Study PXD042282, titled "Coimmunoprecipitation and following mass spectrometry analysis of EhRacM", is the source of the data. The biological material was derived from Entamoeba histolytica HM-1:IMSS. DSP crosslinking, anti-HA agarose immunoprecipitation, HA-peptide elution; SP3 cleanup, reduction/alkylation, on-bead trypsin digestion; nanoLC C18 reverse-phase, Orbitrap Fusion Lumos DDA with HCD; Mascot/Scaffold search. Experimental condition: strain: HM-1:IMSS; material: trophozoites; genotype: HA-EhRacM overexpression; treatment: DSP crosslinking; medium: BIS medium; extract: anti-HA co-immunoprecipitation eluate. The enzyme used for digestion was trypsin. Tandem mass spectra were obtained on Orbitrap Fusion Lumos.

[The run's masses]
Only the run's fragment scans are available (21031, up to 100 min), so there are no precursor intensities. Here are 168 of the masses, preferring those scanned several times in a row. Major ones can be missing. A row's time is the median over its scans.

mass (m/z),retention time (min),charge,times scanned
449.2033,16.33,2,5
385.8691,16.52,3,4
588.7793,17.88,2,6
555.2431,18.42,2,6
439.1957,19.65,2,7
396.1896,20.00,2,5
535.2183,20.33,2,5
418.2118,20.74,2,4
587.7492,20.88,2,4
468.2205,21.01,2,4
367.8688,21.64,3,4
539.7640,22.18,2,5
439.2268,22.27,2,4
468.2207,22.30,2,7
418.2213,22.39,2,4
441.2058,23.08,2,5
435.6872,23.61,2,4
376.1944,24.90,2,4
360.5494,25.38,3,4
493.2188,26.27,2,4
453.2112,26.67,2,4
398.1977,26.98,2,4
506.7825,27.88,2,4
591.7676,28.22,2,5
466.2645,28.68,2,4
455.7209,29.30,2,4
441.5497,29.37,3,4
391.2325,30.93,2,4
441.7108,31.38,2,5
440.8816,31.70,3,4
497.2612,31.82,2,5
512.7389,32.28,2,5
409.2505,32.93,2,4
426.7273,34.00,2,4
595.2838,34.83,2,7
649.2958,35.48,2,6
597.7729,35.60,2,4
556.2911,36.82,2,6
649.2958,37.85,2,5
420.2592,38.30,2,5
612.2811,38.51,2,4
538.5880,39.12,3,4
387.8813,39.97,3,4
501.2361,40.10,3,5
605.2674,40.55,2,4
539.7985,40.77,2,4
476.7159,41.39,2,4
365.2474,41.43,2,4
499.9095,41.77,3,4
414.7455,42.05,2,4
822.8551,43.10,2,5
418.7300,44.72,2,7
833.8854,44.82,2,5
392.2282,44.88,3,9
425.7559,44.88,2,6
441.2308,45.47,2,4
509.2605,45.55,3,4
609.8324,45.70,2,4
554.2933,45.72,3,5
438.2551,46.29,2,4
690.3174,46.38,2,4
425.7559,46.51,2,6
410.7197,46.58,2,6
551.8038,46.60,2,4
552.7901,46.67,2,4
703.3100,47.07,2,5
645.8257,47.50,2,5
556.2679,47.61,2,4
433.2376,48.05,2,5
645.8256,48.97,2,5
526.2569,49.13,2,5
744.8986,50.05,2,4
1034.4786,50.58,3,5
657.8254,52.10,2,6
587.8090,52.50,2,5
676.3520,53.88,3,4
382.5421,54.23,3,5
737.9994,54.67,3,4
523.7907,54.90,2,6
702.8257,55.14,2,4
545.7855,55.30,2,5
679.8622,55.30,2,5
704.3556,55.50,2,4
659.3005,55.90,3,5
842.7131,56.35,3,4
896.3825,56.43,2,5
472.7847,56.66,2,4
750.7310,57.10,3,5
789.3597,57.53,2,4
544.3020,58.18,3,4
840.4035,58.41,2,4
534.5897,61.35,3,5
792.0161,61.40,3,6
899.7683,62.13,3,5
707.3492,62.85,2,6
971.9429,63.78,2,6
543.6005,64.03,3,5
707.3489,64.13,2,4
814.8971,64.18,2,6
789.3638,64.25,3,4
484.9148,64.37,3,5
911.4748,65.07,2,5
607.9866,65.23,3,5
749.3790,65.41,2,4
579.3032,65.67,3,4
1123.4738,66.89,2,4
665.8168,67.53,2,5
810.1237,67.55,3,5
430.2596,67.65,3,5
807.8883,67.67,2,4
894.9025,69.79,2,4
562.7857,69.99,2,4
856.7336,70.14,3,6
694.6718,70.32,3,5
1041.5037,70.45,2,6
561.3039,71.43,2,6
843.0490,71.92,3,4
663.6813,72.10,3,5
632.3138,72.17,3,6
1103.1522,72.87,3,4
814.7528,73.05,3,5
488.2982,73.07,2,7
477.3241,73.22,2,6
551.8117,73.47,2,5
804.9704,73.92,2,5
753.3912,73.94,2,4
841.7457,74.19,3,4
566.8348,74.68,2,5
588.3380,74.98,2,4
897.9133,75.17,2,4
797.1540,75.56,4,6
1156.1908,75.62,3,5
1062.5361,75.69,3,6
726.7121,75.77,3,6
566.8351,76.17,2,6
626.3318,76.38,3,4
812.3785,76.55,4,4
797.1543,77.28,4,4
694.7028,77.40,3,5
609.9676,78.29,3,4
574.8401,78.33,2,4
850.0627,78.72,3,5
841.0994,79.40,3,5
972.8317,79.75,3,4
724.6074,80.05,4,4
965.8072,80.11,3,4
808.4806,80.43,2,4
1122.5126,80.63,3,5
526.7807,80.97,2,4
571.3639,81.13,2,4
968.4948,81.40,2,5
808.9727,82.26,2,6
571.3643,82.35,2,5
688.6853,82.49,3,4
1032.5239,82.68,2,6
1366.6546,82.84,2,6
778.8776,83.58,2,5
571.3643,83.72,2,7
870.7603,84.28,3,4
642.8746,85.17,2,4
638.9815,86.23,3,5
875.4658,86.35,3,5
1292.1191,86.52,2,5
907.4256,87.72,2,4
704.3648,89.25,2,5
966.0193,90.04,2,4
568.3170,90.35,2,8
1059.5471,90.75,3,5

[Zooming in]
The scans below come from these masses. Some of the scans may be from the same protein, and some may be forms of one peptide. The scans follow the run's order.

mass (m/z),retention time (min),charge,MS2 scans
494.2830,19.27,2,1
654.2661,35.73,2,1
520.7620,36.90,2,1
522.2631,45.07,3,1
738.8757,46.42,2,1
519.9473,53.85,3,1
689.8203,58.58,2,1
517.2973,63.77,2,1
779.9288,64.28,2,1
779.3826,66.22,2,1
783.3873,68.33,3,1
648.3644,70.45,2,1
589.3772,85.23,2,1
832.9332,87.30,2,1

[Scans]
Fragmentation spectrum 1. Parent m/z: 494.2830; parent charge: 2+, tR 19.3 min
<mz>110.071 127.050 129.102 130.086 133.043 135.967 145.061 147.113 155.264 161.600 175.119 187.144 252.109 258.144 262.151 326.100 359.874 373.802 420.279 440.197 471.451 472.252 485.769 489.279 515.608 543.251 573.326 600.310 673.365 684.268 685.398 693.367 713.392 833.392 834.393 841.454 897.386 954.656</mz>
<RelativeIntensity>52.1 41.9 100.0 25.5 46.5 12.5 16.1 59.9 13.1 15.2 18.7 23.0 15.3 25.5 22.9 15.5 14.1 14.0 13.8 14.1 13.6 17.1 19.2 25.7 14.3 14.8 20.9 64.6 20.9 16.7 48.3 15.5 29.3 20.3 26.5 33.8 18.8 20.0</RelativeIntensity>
Putative peptide: SRVEQLQK
P(correct): 80%
Alternatives: none of these 20%
Ions assigned: 129.102 y1-H2O | 130.086 y1-NH3 | 147.113 y1 | 258.144 y2-NH3 | 472.252 b4 | 485.769 parent-NH3^2 | 600.310 b5 | 685.398 a6 | 713.392 b6 | 841.454 b7

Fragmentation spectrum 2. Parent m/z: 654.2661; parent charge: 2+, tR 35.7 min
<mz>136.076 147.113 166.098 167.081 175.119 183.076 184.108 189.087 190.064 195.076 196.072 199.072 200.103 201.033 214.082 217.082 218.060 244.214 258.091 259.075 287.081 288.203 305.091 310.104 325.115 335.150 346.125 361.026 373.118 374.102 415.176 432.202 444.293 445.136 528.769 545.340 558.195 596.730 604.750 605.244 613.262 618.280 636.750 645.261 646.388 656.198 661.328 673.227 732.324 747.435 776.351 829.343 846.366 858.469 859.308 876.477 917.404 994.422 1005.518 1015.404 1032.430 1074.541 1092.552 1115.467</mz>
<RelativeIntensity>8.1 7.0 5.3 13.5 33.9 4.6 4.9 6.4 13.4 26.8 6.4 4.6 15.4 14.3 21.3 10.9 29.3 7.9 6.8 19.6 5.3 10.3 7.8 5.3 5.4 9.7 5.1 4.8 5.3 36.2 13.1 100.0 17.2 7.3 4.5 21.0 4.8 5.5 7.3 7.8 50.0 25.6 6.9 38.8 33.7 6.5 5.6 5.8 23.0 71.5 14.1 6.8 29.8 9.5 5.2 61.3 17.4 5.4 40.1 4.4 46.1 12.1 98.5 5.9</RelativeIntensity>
Putative peptide: QM[Oxidation]DANNWPC[Carbamidomethyl]R
P(correct): 99%
Ions assigned: 175.119 y1 | 258.091 b2-H2O | 259.075 b2-NH3 | 335.150 y2 | 373.118 b3-H2O | 374.102 b3-NH3 | 415.176 y3-NH3 | 432.202 y3 | 445.136 b4-NH3 | 558.195 b5-H2O | 618.280 y4 | 645.261 parent-H2O^2 | 673.227 b6-NH3 | 732.324 y5 | 829.343 y6-NH3 | 846.366 y6 | 859.308 b7-NH3 | 917.404 y7 | 1015.404 y8-NH3 | 1032.430 y8 | 1115.467 y9-CH4SO

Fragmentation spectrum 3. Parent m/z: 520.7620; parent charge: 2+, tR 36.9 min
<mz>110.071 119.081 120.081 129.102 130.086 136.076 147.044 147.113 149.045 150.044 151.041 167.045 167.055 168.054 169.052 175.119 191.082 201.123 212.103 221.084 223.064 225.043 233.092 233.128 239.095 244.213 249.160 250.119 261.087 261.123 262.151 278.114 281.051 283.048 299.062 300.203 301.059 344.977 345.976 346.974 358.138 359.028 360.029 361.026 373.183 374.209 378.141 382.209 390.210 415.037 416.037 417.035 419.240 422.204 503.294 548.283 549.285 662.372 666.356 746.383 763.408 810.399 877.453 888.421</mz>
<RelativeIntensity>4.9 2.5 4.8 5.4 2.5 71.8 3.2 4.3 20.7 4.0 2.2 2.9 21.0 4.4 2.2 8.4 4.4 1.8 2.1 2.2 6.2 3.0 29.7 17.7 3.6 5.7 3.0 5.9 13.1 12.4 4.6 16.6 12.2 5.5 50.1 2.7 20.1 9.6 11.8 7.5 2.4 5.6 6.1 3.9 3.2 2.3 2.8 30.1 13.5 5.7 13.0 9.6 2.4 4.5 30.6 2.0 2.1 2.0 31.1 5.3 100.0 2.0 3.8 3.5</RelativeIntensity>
Putative peptide: YNPYIQSR
P(correct): 99%
Ions assigned: 136.076 Y immonium | 175.119 y1 | 212.103 int NP | 233.128 int PY-CO | 250.119 a2 | 261.087 b2-NH3 | 261.123 int PY | 262.151 y2 | 278.114 b2 | 358.138 b3-NH3 | 373.183 y3-NH3 | 374.209 int PYI | 382.209 y6^2 | 390.210 y3 | 503.294 y4 | 666.356 y5 | 746.383 y6-NH3 | 763.408 y6 | 877.453 y7

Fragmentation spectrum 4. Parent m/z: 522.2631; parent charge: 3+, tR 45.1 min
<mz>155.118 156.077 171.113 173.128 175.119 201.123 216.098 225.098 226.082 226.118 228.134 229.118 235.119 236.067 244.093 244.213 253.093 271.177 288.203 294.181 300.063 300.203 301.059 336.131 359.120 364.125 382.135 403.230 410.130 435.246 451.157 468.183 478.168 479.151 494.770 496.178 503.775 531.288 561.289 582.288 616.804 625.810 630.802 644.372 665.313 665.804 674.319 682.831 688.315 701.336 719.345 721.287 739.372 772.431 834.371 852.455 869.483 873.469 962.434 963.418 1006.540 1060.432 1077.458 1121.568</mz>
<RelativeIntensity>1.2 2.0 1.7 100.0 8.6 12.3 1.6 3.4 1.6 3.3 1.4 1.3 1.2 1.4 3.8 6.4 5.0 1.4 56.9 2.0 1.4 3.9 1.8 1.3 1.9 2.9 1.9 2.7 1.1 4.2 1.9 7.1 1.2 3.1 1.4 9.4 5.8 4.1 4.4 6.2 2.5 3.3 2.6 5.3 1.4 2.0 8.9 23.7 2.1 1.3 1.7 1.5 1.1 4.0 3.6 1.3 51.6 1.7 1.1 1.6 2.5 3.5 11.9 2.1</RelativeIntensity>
Putative peptide: SLNEDHPQLQDIR
P(correct): 99%
Ions assigned: 173.128 a2 | 175.119 y1 | 201.123 b2 | 216.098 int NE-CO | 225.098 int DH-CO | 226.082 int NE-H2O | 226.118 int PQ | 228.134 int LN | 229.118 int DI | 235.119 int HP | 244.093 int NE | 253.093 int DH | 271.177 y2-NH3 | 288.203 y2 | 359.120 int NED | 364.125 int EDH-H2O | 382.135 int EDH | 403.230 y3 | 435.246 y7^2 | 494.770 y8-H2O^2 | 496.178 int NEDH | 503.775 y8^2 | 531.288 y4 | 561.289 y9^2 | 582.288 int PQLQD | 616.804 y10-H2O^2 | 625.810 y10^2 | 644.372 y5 | 674.319 y11-NH3^2 | 682.831 y11^2 | 739.372 y12^2 | 772.431 y6 | 852.455 y7-NH3 | 869.483 y7 | 1006.540 y8 | 1121.568 y9

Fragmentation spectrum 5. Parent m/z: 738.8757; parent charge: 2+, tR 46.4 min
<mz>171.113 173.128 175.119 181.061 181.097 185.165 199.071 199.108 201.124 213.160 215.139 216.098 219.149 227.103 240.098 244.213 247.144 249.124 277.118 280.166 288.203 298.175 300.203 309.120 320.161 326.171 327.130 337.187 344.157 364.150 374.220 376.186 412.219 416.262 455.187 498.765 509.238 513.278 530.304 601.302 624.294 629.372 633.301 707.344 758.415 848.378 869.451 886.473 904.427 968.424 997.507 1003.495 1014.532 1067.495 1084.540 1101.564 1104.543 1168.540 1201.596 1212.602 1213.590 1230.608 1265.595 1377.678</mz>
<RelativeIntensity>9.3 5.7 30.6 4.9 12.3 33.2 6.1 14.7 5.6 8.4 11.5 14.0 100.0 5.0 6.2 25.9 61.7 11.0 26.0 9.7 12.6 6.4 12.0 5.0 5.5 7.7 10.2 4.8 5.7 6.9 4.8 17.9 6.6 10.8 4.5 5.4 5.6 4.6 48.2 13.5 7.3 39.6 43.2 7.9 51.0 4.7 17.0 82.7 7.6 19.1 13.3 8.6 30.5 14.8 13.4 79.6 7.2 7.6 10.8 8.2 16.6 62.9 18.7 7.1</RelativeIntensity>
Putative peptide: VFESQQEVNQLR
P(correct): 99%
Ions assigned: 175.119 y1 | 216.098 int SQ | 219.149 a2 | 247.144 b2 | 249.124 int FE-CO | 277.118 int FE | 288.203 y2 | 344.157 int SQQ | 364.150 int FES | 376.186 b3 | 416.262 y3 | 498.765 y8-H2O^2 | 513.278 y4-NH3 | 530.304 y4 | 629.372 y5 | 758.415 y6 | 848.378 b7 | 869.451 y7-NH3 | 886.473 y7 | 997.507 y8-NH3 | 1014.532 y8 | 1084.540 y9-NH3 | 1101.564 y9 | 1212.602 y10-H2O | 1213.590 y10-NH3 | 1230.608 y10 | 1377.678 y11

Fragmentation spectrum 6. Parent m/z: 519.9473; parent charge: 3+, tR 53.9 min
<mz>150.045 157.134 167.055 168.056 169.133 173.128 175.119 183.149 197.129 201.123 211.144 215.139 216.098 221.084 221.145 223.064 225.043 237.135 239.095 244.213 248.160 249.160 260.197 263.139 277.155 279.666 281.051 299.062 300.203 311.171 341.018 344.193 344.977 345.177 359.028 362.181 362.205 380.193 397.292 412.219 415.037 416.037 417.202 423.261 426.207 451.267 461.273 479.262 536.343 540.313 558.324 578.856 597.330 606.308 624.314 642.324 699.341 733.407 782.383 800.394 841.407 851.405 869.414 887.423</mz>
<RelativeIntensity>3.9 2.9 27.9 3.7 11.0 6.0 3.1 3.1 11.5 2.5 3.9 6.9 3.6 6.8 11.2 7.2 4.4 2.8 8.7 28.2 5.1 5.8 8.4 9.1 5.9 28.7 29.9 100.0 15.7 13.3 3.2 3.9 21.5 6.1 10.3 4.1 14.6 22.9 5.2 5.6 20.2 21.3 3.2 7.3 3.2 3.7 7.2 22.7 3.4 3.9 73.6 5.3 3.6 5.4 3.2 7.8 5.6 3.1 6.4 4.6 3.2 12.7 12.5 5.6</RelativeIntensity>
Putative peptide: ELHVYGTSIPVNTK
P(correct): 99%
Ions assigned: 215.139 a2 | 248.160 y2 | 279.666 y5^2 | 311.171 int PVN | 344.193 y3-H2O | 345.177 y3-NH3 | 362.181 b3-H2O | 362.205 y3 | 380.193 b3 | 412.219 int PVNT | 451.267 a4 | 461.273 y4 | 479.262 b4 | 540.313 y5-H2O | 558.324 y5 | 624.314 b5-H2O | 642.324 b5 | 699.341 b6 | 782.383 b7-H2O | 800.394 b7 | 869.414 b8-H2O | 887.423 b8

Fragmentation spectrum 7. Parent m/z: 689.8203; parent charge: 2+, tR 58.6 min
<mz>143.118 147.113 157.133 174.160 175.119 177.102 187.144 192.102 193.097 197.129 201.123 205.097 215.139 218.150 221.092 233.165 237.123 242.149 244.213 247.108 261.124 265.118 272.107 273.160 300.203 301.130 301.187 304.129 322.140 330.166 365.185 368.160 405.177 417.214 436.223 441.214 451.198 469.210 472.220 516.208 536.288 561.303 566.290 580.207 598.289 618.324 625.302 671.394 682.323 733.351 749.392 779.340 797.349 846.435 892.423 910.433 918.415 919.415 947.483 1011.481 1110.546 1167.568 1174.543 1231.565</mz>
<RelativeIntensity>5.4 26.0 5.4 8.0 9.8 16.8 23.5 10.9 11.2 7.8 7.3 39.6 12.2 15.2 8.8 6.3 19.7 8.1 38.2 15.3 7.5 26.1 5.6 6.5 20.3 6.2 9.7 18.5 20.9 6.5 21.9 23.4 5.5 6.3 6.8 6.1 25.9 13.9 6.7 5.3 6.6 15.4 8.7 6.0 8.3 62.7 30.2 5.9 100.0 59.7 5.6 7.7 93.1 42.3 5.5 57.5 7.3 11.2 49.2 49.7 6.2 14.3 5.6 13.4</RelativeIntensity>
Putative peptide: FGYTLDGPYM[Oxidation]AK
P(correct): 99%
Ions assigned: 147.113 y1 | 177.102 a2 | 187.144 int TL-CO | 193.097 int GY-CO | 197.129 int TL-H2O | 201.123 y2-NH3 | 205.097 b2 | 215.139 int TL | 218.150 y2 | 221.092 int GY | 237.123 int YT-CO | 247.108 int YT-H2O | 261.124 int PY | 265.118 int YT | 301.187 y3-CH4SO | 304.129 int GYT-H2O | 322.140 int GYT | 330.166 int TLD | 365.185 y3 | 368.160 b3 | 441.214 a4 | 451.198 b4-H2O | 469.210 b4 | 561.303 y5-CH4SO | 618.324 y6-CH4SO | 625.302 y5 | 682.323 y6 | 733.351 y7-CH4SO | 779.340 y7-H2O | 797.349 y7 | 846.435 y8-CH4SO | 892.423 y8-H2O | 910.433 y8 | 947.483 y9-CH4SO | 1011.481 y9 | 1110.546 y10-CH4SO | 1167.568 y11-CH4SO | 1174.543 y10 | 1231.565 y11

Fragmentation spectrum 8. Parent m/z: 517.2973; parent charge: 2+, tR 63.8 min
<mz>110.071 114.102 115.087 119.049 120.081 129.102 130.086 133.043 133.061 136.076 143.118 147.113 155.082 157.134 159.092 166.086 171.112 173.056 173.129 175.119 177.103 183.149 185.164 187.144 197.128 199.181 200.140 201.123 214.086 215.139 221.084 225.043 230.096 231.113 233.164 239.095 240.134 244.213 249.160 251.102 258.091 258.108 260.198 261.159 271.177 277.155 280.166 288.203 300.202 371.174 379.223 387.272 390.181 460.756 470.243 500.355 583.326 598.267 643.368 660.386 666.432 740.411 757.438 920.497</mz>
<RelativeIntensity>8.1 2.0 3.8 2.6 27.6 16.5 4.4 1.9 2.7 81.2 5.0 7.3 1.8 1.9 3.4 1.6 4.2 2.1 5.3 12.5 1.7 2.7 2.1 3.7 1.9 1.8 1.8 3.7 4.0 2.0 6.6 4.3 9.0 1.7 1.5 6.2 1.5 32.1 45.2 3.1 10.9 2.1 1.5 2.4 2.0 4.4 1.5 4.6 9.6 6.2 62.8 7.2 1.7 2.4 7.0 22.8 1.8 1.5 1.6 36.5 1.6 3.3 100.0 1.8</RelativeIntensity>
Putative peptide: LYPC[Carbamidomethyl]LVIR
P(correct): 99%
Ions assigned: 133.043 C(cam) immonium | 136.076 Y immonium | 175.119 y1 | 230.096 int PC[Carbamidomethyl]-CO | 249.160 a2 | 258.091 int PC[Carbamidomethyl] | 271.177 y2-NH3 | 277.155 b2 | 288.203 y2 | 371.174 int PC[Carbamidomethyl]L | 379.223 y6^2 | 387.272 y3 | 460.756 y7^2 | 470.243 int PC[Carbamidomethyl]LV | 500.355 y4 | 583.326 int PC[Carbamidomethyl]LVI | 660.386 y5 | 740.411 y6-NH3 | 757.438 y6 | 920.497 y7

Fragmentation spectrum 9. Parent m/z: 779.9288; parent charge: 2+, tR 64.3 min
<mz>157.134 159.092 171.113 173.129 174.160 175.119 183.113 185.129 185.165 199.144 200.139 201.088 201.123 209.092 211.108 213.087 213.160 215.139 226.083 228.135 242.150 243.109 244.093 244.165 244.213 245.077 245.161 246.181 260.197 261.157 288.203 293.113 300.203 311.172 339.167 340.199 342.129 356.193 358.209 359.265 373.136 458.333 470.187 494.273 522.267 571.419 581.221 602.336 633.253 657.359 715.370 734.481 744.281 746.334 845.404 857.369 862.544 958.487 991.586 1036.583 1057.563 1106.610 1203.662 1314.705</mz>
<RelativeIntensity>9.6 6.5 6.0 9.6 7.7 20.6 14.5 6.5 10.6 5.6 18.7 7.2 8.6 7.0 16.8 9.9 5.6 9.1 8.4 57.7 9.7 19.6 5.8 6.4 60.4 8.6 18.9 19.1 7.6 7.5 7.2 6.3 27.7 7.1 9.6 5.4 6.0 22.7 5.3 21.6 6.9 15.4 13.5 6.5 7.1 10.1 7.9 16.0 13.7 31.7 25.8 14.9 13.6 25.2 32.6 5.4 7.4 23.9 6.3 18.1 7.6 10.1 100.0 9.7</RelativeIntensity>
Putative peptide: LNQPDEQYLVIVK
P(correct): 99%
Ions assigned: 185.165 int LV-CO | 200.139 a2 | 211.108 b2-NH3 | 213.087 int PD | 213.160 int LV | 228.135 b2 | 243.109 int NQ | 245.077 int DE | 246.181 y2 | 339.167 b3-NH3 | 342.129 int PDE | 356.193 b3 | 359.265 y3 | 373.136 int DEQ | 458.333 y4 | 470.187 int QPDE | 571.419 y5 | 602.336 y10^2 | 633.253 int PDEQY | 657.359 y11-H2O^2 | 734.481 y6 | 746.334 int PDEQYL | 862.544 y7 | 991.586 y8 | 1106.610 y9 | 1203.662 y10 | 1314.705 y11-NH3

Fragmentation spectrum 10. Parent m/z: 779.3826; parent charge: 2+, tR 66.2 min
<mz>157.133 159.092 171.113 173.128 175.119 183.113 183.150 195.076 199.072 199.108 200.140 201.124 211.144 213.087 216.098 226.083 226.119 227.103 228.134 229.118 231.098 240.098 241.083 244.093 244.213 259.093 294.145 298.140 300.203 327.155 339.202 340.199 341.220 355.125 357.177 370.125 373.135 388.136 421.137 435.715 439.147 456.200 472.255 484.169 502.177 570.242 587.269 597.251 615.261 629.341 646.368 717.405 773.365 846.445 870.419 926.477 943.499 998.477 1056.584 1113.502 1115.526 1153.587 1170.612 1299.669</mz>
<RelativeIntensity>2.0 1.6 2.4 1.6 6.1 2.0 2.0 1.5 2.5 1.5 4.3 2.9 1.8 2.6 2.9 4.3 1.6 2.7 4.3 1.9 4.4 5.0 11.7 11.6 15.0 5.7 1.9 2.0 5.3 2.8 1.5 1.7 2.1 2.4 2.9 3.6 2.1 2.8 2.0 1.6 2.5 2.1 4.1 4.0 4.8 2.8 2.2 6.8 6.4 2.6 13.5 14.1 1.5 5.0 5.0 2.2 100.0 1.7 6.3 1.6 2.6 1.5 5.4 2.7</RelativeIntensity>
Putative peptide: EEENLPEAPFNLR
P(correct): 99%
Ions assigned: 175.119 y1 | 183.150 int LP-CO | 199.108 int PE-CO | 200.140 int NL-CO | 211.144 int LP | 216.098 int EN-CO | 226.083 int EN-H2O | 227.103 int PE | 228.134 int NL | 231.098 a2 | 241.083 b2-H2O | 244.093 int EN | 259.093 b2 | 298.140 int PEA | 355.125 int EEN-H2O | 357.177 int ENL | 370.125 b3-H2O | 373.135 int EEN | 388.136 b3 | 472.255 y8^2 | 484.169 b4-H2O | 502.177 b4 | 587.269 a5 | 597.251 b5-H2O | 615.261 b5 | 629.341 y5-NH3 | 646.368 y5 | 717.405 y6 | 846.445 y7 | 926.477 y8-NH3 | 943.499 y8 | 1056.584 y9 | 1299.669 y11

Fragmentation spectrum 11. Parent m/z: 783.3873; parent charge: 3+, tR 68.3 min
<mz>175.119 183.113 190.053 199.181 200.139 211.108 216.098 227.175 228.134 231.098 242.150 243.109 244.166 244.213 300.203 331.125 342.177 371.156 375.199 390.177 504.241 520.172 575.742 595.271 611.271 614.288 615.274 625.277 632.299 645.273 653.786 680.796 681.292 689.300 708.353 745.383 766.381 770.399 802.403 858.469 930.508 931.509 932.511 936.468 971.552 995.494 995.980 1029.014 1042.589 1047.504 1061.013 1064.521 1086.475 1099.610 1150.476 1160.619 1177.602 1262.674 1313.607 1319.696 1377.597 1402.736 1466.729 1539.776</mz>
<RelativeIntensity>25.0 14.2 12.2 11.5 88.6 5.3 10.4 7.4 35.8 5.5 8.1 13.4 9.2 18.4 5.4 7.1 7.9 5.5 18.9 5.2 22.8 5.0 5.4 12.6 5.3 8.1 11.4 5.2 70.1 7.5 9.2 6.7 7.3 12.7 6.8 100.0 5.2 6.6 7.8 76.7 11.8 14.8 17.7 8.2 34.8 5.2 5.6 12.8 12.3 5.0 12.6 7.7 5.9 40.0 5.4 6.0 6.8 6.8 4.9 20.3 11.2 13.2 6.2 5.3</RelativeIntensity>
Putative peptide: NLNQFQHM[Oxidation]GYGALLIQEAER
P(correct): 99%
Ions assigned: 175.119 y1 | 199.181 int LL-CO | 200.139 a2 | 211.108 b2-NH3 | 227.175 int LL | 228.134 b2 | 242.150 int IQ | 243.109 int NQ | 342.177 b3 | 375.199 y3 | 390.177 int NQF | 504.241 y4 | 614.288 y5-H2O | 615.274 y5-NH3 | 625.277 b10^2 | 632.299 y5 | 645.273 b11-NH3^2 | 653.786 b11^2 | 680.796 b12-NH3^2 | 681.292 b12-NH3^2 M+1 | 689.300 b12^2 | 745.383 y6 | 858.469 y7 | 971.552 y8 | 1029.014 y18-CH4SO^2 | 1042.589 y9 | 1061.013 y18^2 | 1086.475 b9 | 1099.610 y10 | 1262.674 y11 | 1313.607 b12-CH4SO | 1319.696 y12 | 1377.597 b12 | 1402.736 y13-CH4SO | 1466.729 y13 | 1539.776 b14-CH4SO

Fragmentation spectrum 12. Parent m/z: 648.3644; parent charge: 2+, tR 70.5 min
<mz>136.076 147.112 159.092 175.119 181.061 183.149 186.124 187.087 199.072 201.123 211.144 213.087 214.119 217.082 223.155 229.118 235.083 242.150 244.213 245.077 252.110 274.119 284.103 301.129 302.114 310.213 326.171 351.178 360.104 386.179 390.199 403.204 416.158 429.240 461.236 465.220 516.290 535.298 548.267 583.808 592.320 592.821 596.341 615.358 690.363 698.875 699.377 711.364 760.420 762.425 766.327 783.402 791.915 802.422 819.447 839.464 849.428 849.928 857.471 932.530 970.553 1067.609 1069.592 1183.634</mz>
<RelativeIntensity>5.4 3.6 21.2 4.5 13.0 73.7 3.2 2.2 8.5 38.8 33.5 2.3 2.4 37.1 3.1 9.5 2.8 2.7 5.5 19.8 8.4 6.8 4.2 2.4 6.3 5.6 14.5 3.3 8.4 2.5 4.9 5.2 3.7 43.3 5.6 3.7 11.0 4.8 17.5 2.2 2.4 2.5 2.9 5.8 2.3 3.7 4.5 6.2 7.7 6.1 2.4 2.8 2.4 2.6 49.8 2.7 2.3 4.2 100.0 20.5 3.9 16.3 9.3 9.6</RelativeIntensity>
Putative peptide: DIPIPLVSAGADK
P(correct): 99%
Ions assigned: 147.112 y1 | 201.123 a2 | 229.118 b2 | 310.213 int PLV | 326.171 b3 | 390.199 y4 | 429.240 y9^2 | 461.236 y5 | 548.267 y6 | 760.420 y8 | 839.464 y9-H2O | 857.471 y9 | 970.553 y10 | 1067.609 y11
Probably mixed in: DEDWNVNHIGFVLNNR, 3+, precursor 647.98. Ions: 175.119 y1 | 245.077 b2 | 360.104 b3 | 403.204 y3 | 516.290 y4 | 615.358 y5 | 762.425 y6 | 819.447 y7 | 932.530 y8 | 1069.592 y9 | 1183.634 y10

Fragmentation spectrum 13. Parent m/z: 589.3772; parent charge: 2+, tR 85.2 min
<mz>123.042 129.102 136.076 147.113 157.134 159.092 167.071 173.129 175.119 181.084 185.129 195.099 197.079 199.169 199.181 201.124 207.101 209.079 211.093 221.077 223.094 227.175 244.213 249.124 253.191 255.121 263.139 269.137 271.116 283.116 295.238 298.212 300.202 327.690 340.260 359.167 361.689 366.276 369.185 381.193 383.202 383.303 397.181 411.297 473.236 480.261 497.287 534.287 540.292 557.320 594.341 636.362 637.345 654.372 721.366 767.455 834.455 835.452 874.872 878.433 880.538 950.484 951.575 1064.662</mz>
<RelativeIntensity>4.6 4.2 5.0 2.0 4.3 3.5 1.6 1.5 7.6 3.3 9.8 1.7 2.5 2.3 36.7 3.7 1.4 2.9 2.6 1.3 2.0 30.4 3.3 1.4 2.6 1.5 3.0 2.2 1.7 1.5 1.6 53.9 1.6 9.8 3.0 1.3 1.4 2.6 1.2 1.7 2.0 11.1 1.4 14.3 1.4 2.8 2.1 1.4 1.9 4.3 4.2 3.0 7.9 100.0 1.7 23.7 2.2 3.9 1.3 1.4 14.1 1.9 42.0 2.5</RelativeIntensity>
Putative peptide: ILALIPPWVR
P(correct): 99%
Ions assigned: 157.134 int LA-CO | 159.092 W immonium | 175.119 y1 | 185.129 int LA | 199.181 a2 | 227.175 b2 | 298.212 b3 | 327.690 y5^2 | 381.193 int PPW | 383.303 a4 | 411.297 b4 | 480.261 int PPWV | 540.292 y4-NH3 | 557.320 y4 | 637.345 y5-NH3 | 654.372 y5 | 767.455 y6 | 880.538 y7 | 951.575 y8 | 1064.662 y9

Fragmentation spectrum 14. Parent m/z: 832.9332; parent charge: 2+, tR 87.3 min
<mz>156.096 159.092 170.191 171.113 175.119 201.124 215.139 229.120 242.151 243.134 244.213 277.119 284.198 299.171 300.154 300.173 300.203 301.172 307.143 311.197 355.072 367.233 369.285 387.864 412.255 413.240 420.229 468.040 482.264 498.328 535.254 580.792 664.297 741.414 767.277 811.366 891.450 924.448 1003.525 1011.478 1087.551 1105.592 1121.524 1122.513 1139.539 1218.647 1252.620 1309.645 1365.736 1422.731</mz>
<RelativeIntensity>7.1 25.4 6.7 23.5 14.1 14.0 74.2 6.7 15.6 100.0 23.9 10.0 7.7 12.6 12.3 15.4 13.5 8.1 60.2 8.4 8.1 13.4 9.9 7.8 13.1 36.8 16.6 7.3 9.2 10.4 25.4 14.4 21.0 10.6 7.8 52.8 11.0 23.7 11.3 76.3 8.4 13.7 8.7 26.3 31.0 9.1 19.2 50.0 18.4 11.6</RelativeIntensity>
Putative peptide: LEIGLQSIFEDIC[Carbamidomethyl]K
P(correct): 99%
Ions assigned: 171.113 int IG | 201.124 int SI | 215.139 a2 | 229.120 int DI | 242.151 int LQ | 243.134 b2 | 277.119 int FE | 284.198 int IGL | 299.171 int GLQ | 300.154 int EIG | 307.143 y2 | 412.255 int IGLQ | 413.240 b4 | 420.229 y3 | 535.254 y4 | 664.297 y5 | 741.414 b7 | 811.366 y6 | 924.448 y7 | 1011.478 y8 | 1121.524 y9-H2O | 1122.513 y9-NH3 | 1139.539 y9 | 1252.620 y10 | 1309.645 y11 | 1422.731 y12

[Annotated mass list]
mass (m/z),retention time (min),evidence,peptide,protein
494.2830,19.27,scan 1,SRVEQLQK (uncertain),"Elongator complex protein 3 (C4LSP0), if the peptide is right"
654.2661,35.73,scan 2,QM[Oxidation]DANNWPC[Carbamidomethyl]R,Elongator complex protein 3 (C4LSP0)
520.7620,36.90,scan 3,YNPYIQSR,Elongator complex protein 3 (C4LSP0)
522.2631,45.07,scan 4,SLNEDHPQLQDIR,Elongator complex protein 3 (C4LSP0)
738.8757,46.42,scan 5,VFESQQEVNQLR,"Damaged DNA binding protein, putative (C4M401)"
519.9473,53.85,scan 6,ELHVYGTSIPVNTK,Elongator complex protein 3 (C4LSP0)
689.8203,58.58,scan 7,FGYTLDGPYM[Oxidation]AK,Elongator complex protein 3 (C4LSP0)
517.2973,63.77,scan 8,LYPC[Carbamidomethyl]LVIR,Elongator complex protein 3 (C4LSP0)
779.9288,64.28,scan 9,LNQPDEQYLVIVK,"Damaged DNA binding protein, putative (C4M401)"
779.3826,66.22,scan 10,EEENLPEAPFNLR,"Damaged DNA binding protein, putative (C4M401)"
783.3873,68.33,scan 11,NLNQFQHM[Oxidation]GYGALLIQEAER,Elongator complex protein 3 (C4LSP0)
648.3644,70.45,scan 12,DIPIPLVSAGADK,Elongator complex protein 3 (C4LSP0)
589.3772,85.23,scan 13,ILALIPPWVR,Elongator complex protein 3 (C4LSP0)
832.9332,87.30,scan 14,LEIGLQSIFEDIC[Carbamidomethyl]K,Elongator complex protein 3 (C4LSP0)

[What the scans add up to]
- Scans 2, 3, 4, 6, 7, 8, 11, 12, 13 and 14: 10 peptides of Elongator complex protein 3 (EHI_152010, C4LSP0). These scans cover residues 149-156, 250-263, 324-331, 359-368, 375-387, 397-406, 486-519 and 545-569 of its 576 residues. Scan 1 may belong here too.
- Scans 5, 9 and 10: 3 peptides of Damaged DNA binding protein, putative (EHI_194860, C4M401). These scans cover residues 25-37, 147-159 and 418-429 of its 1088 residues.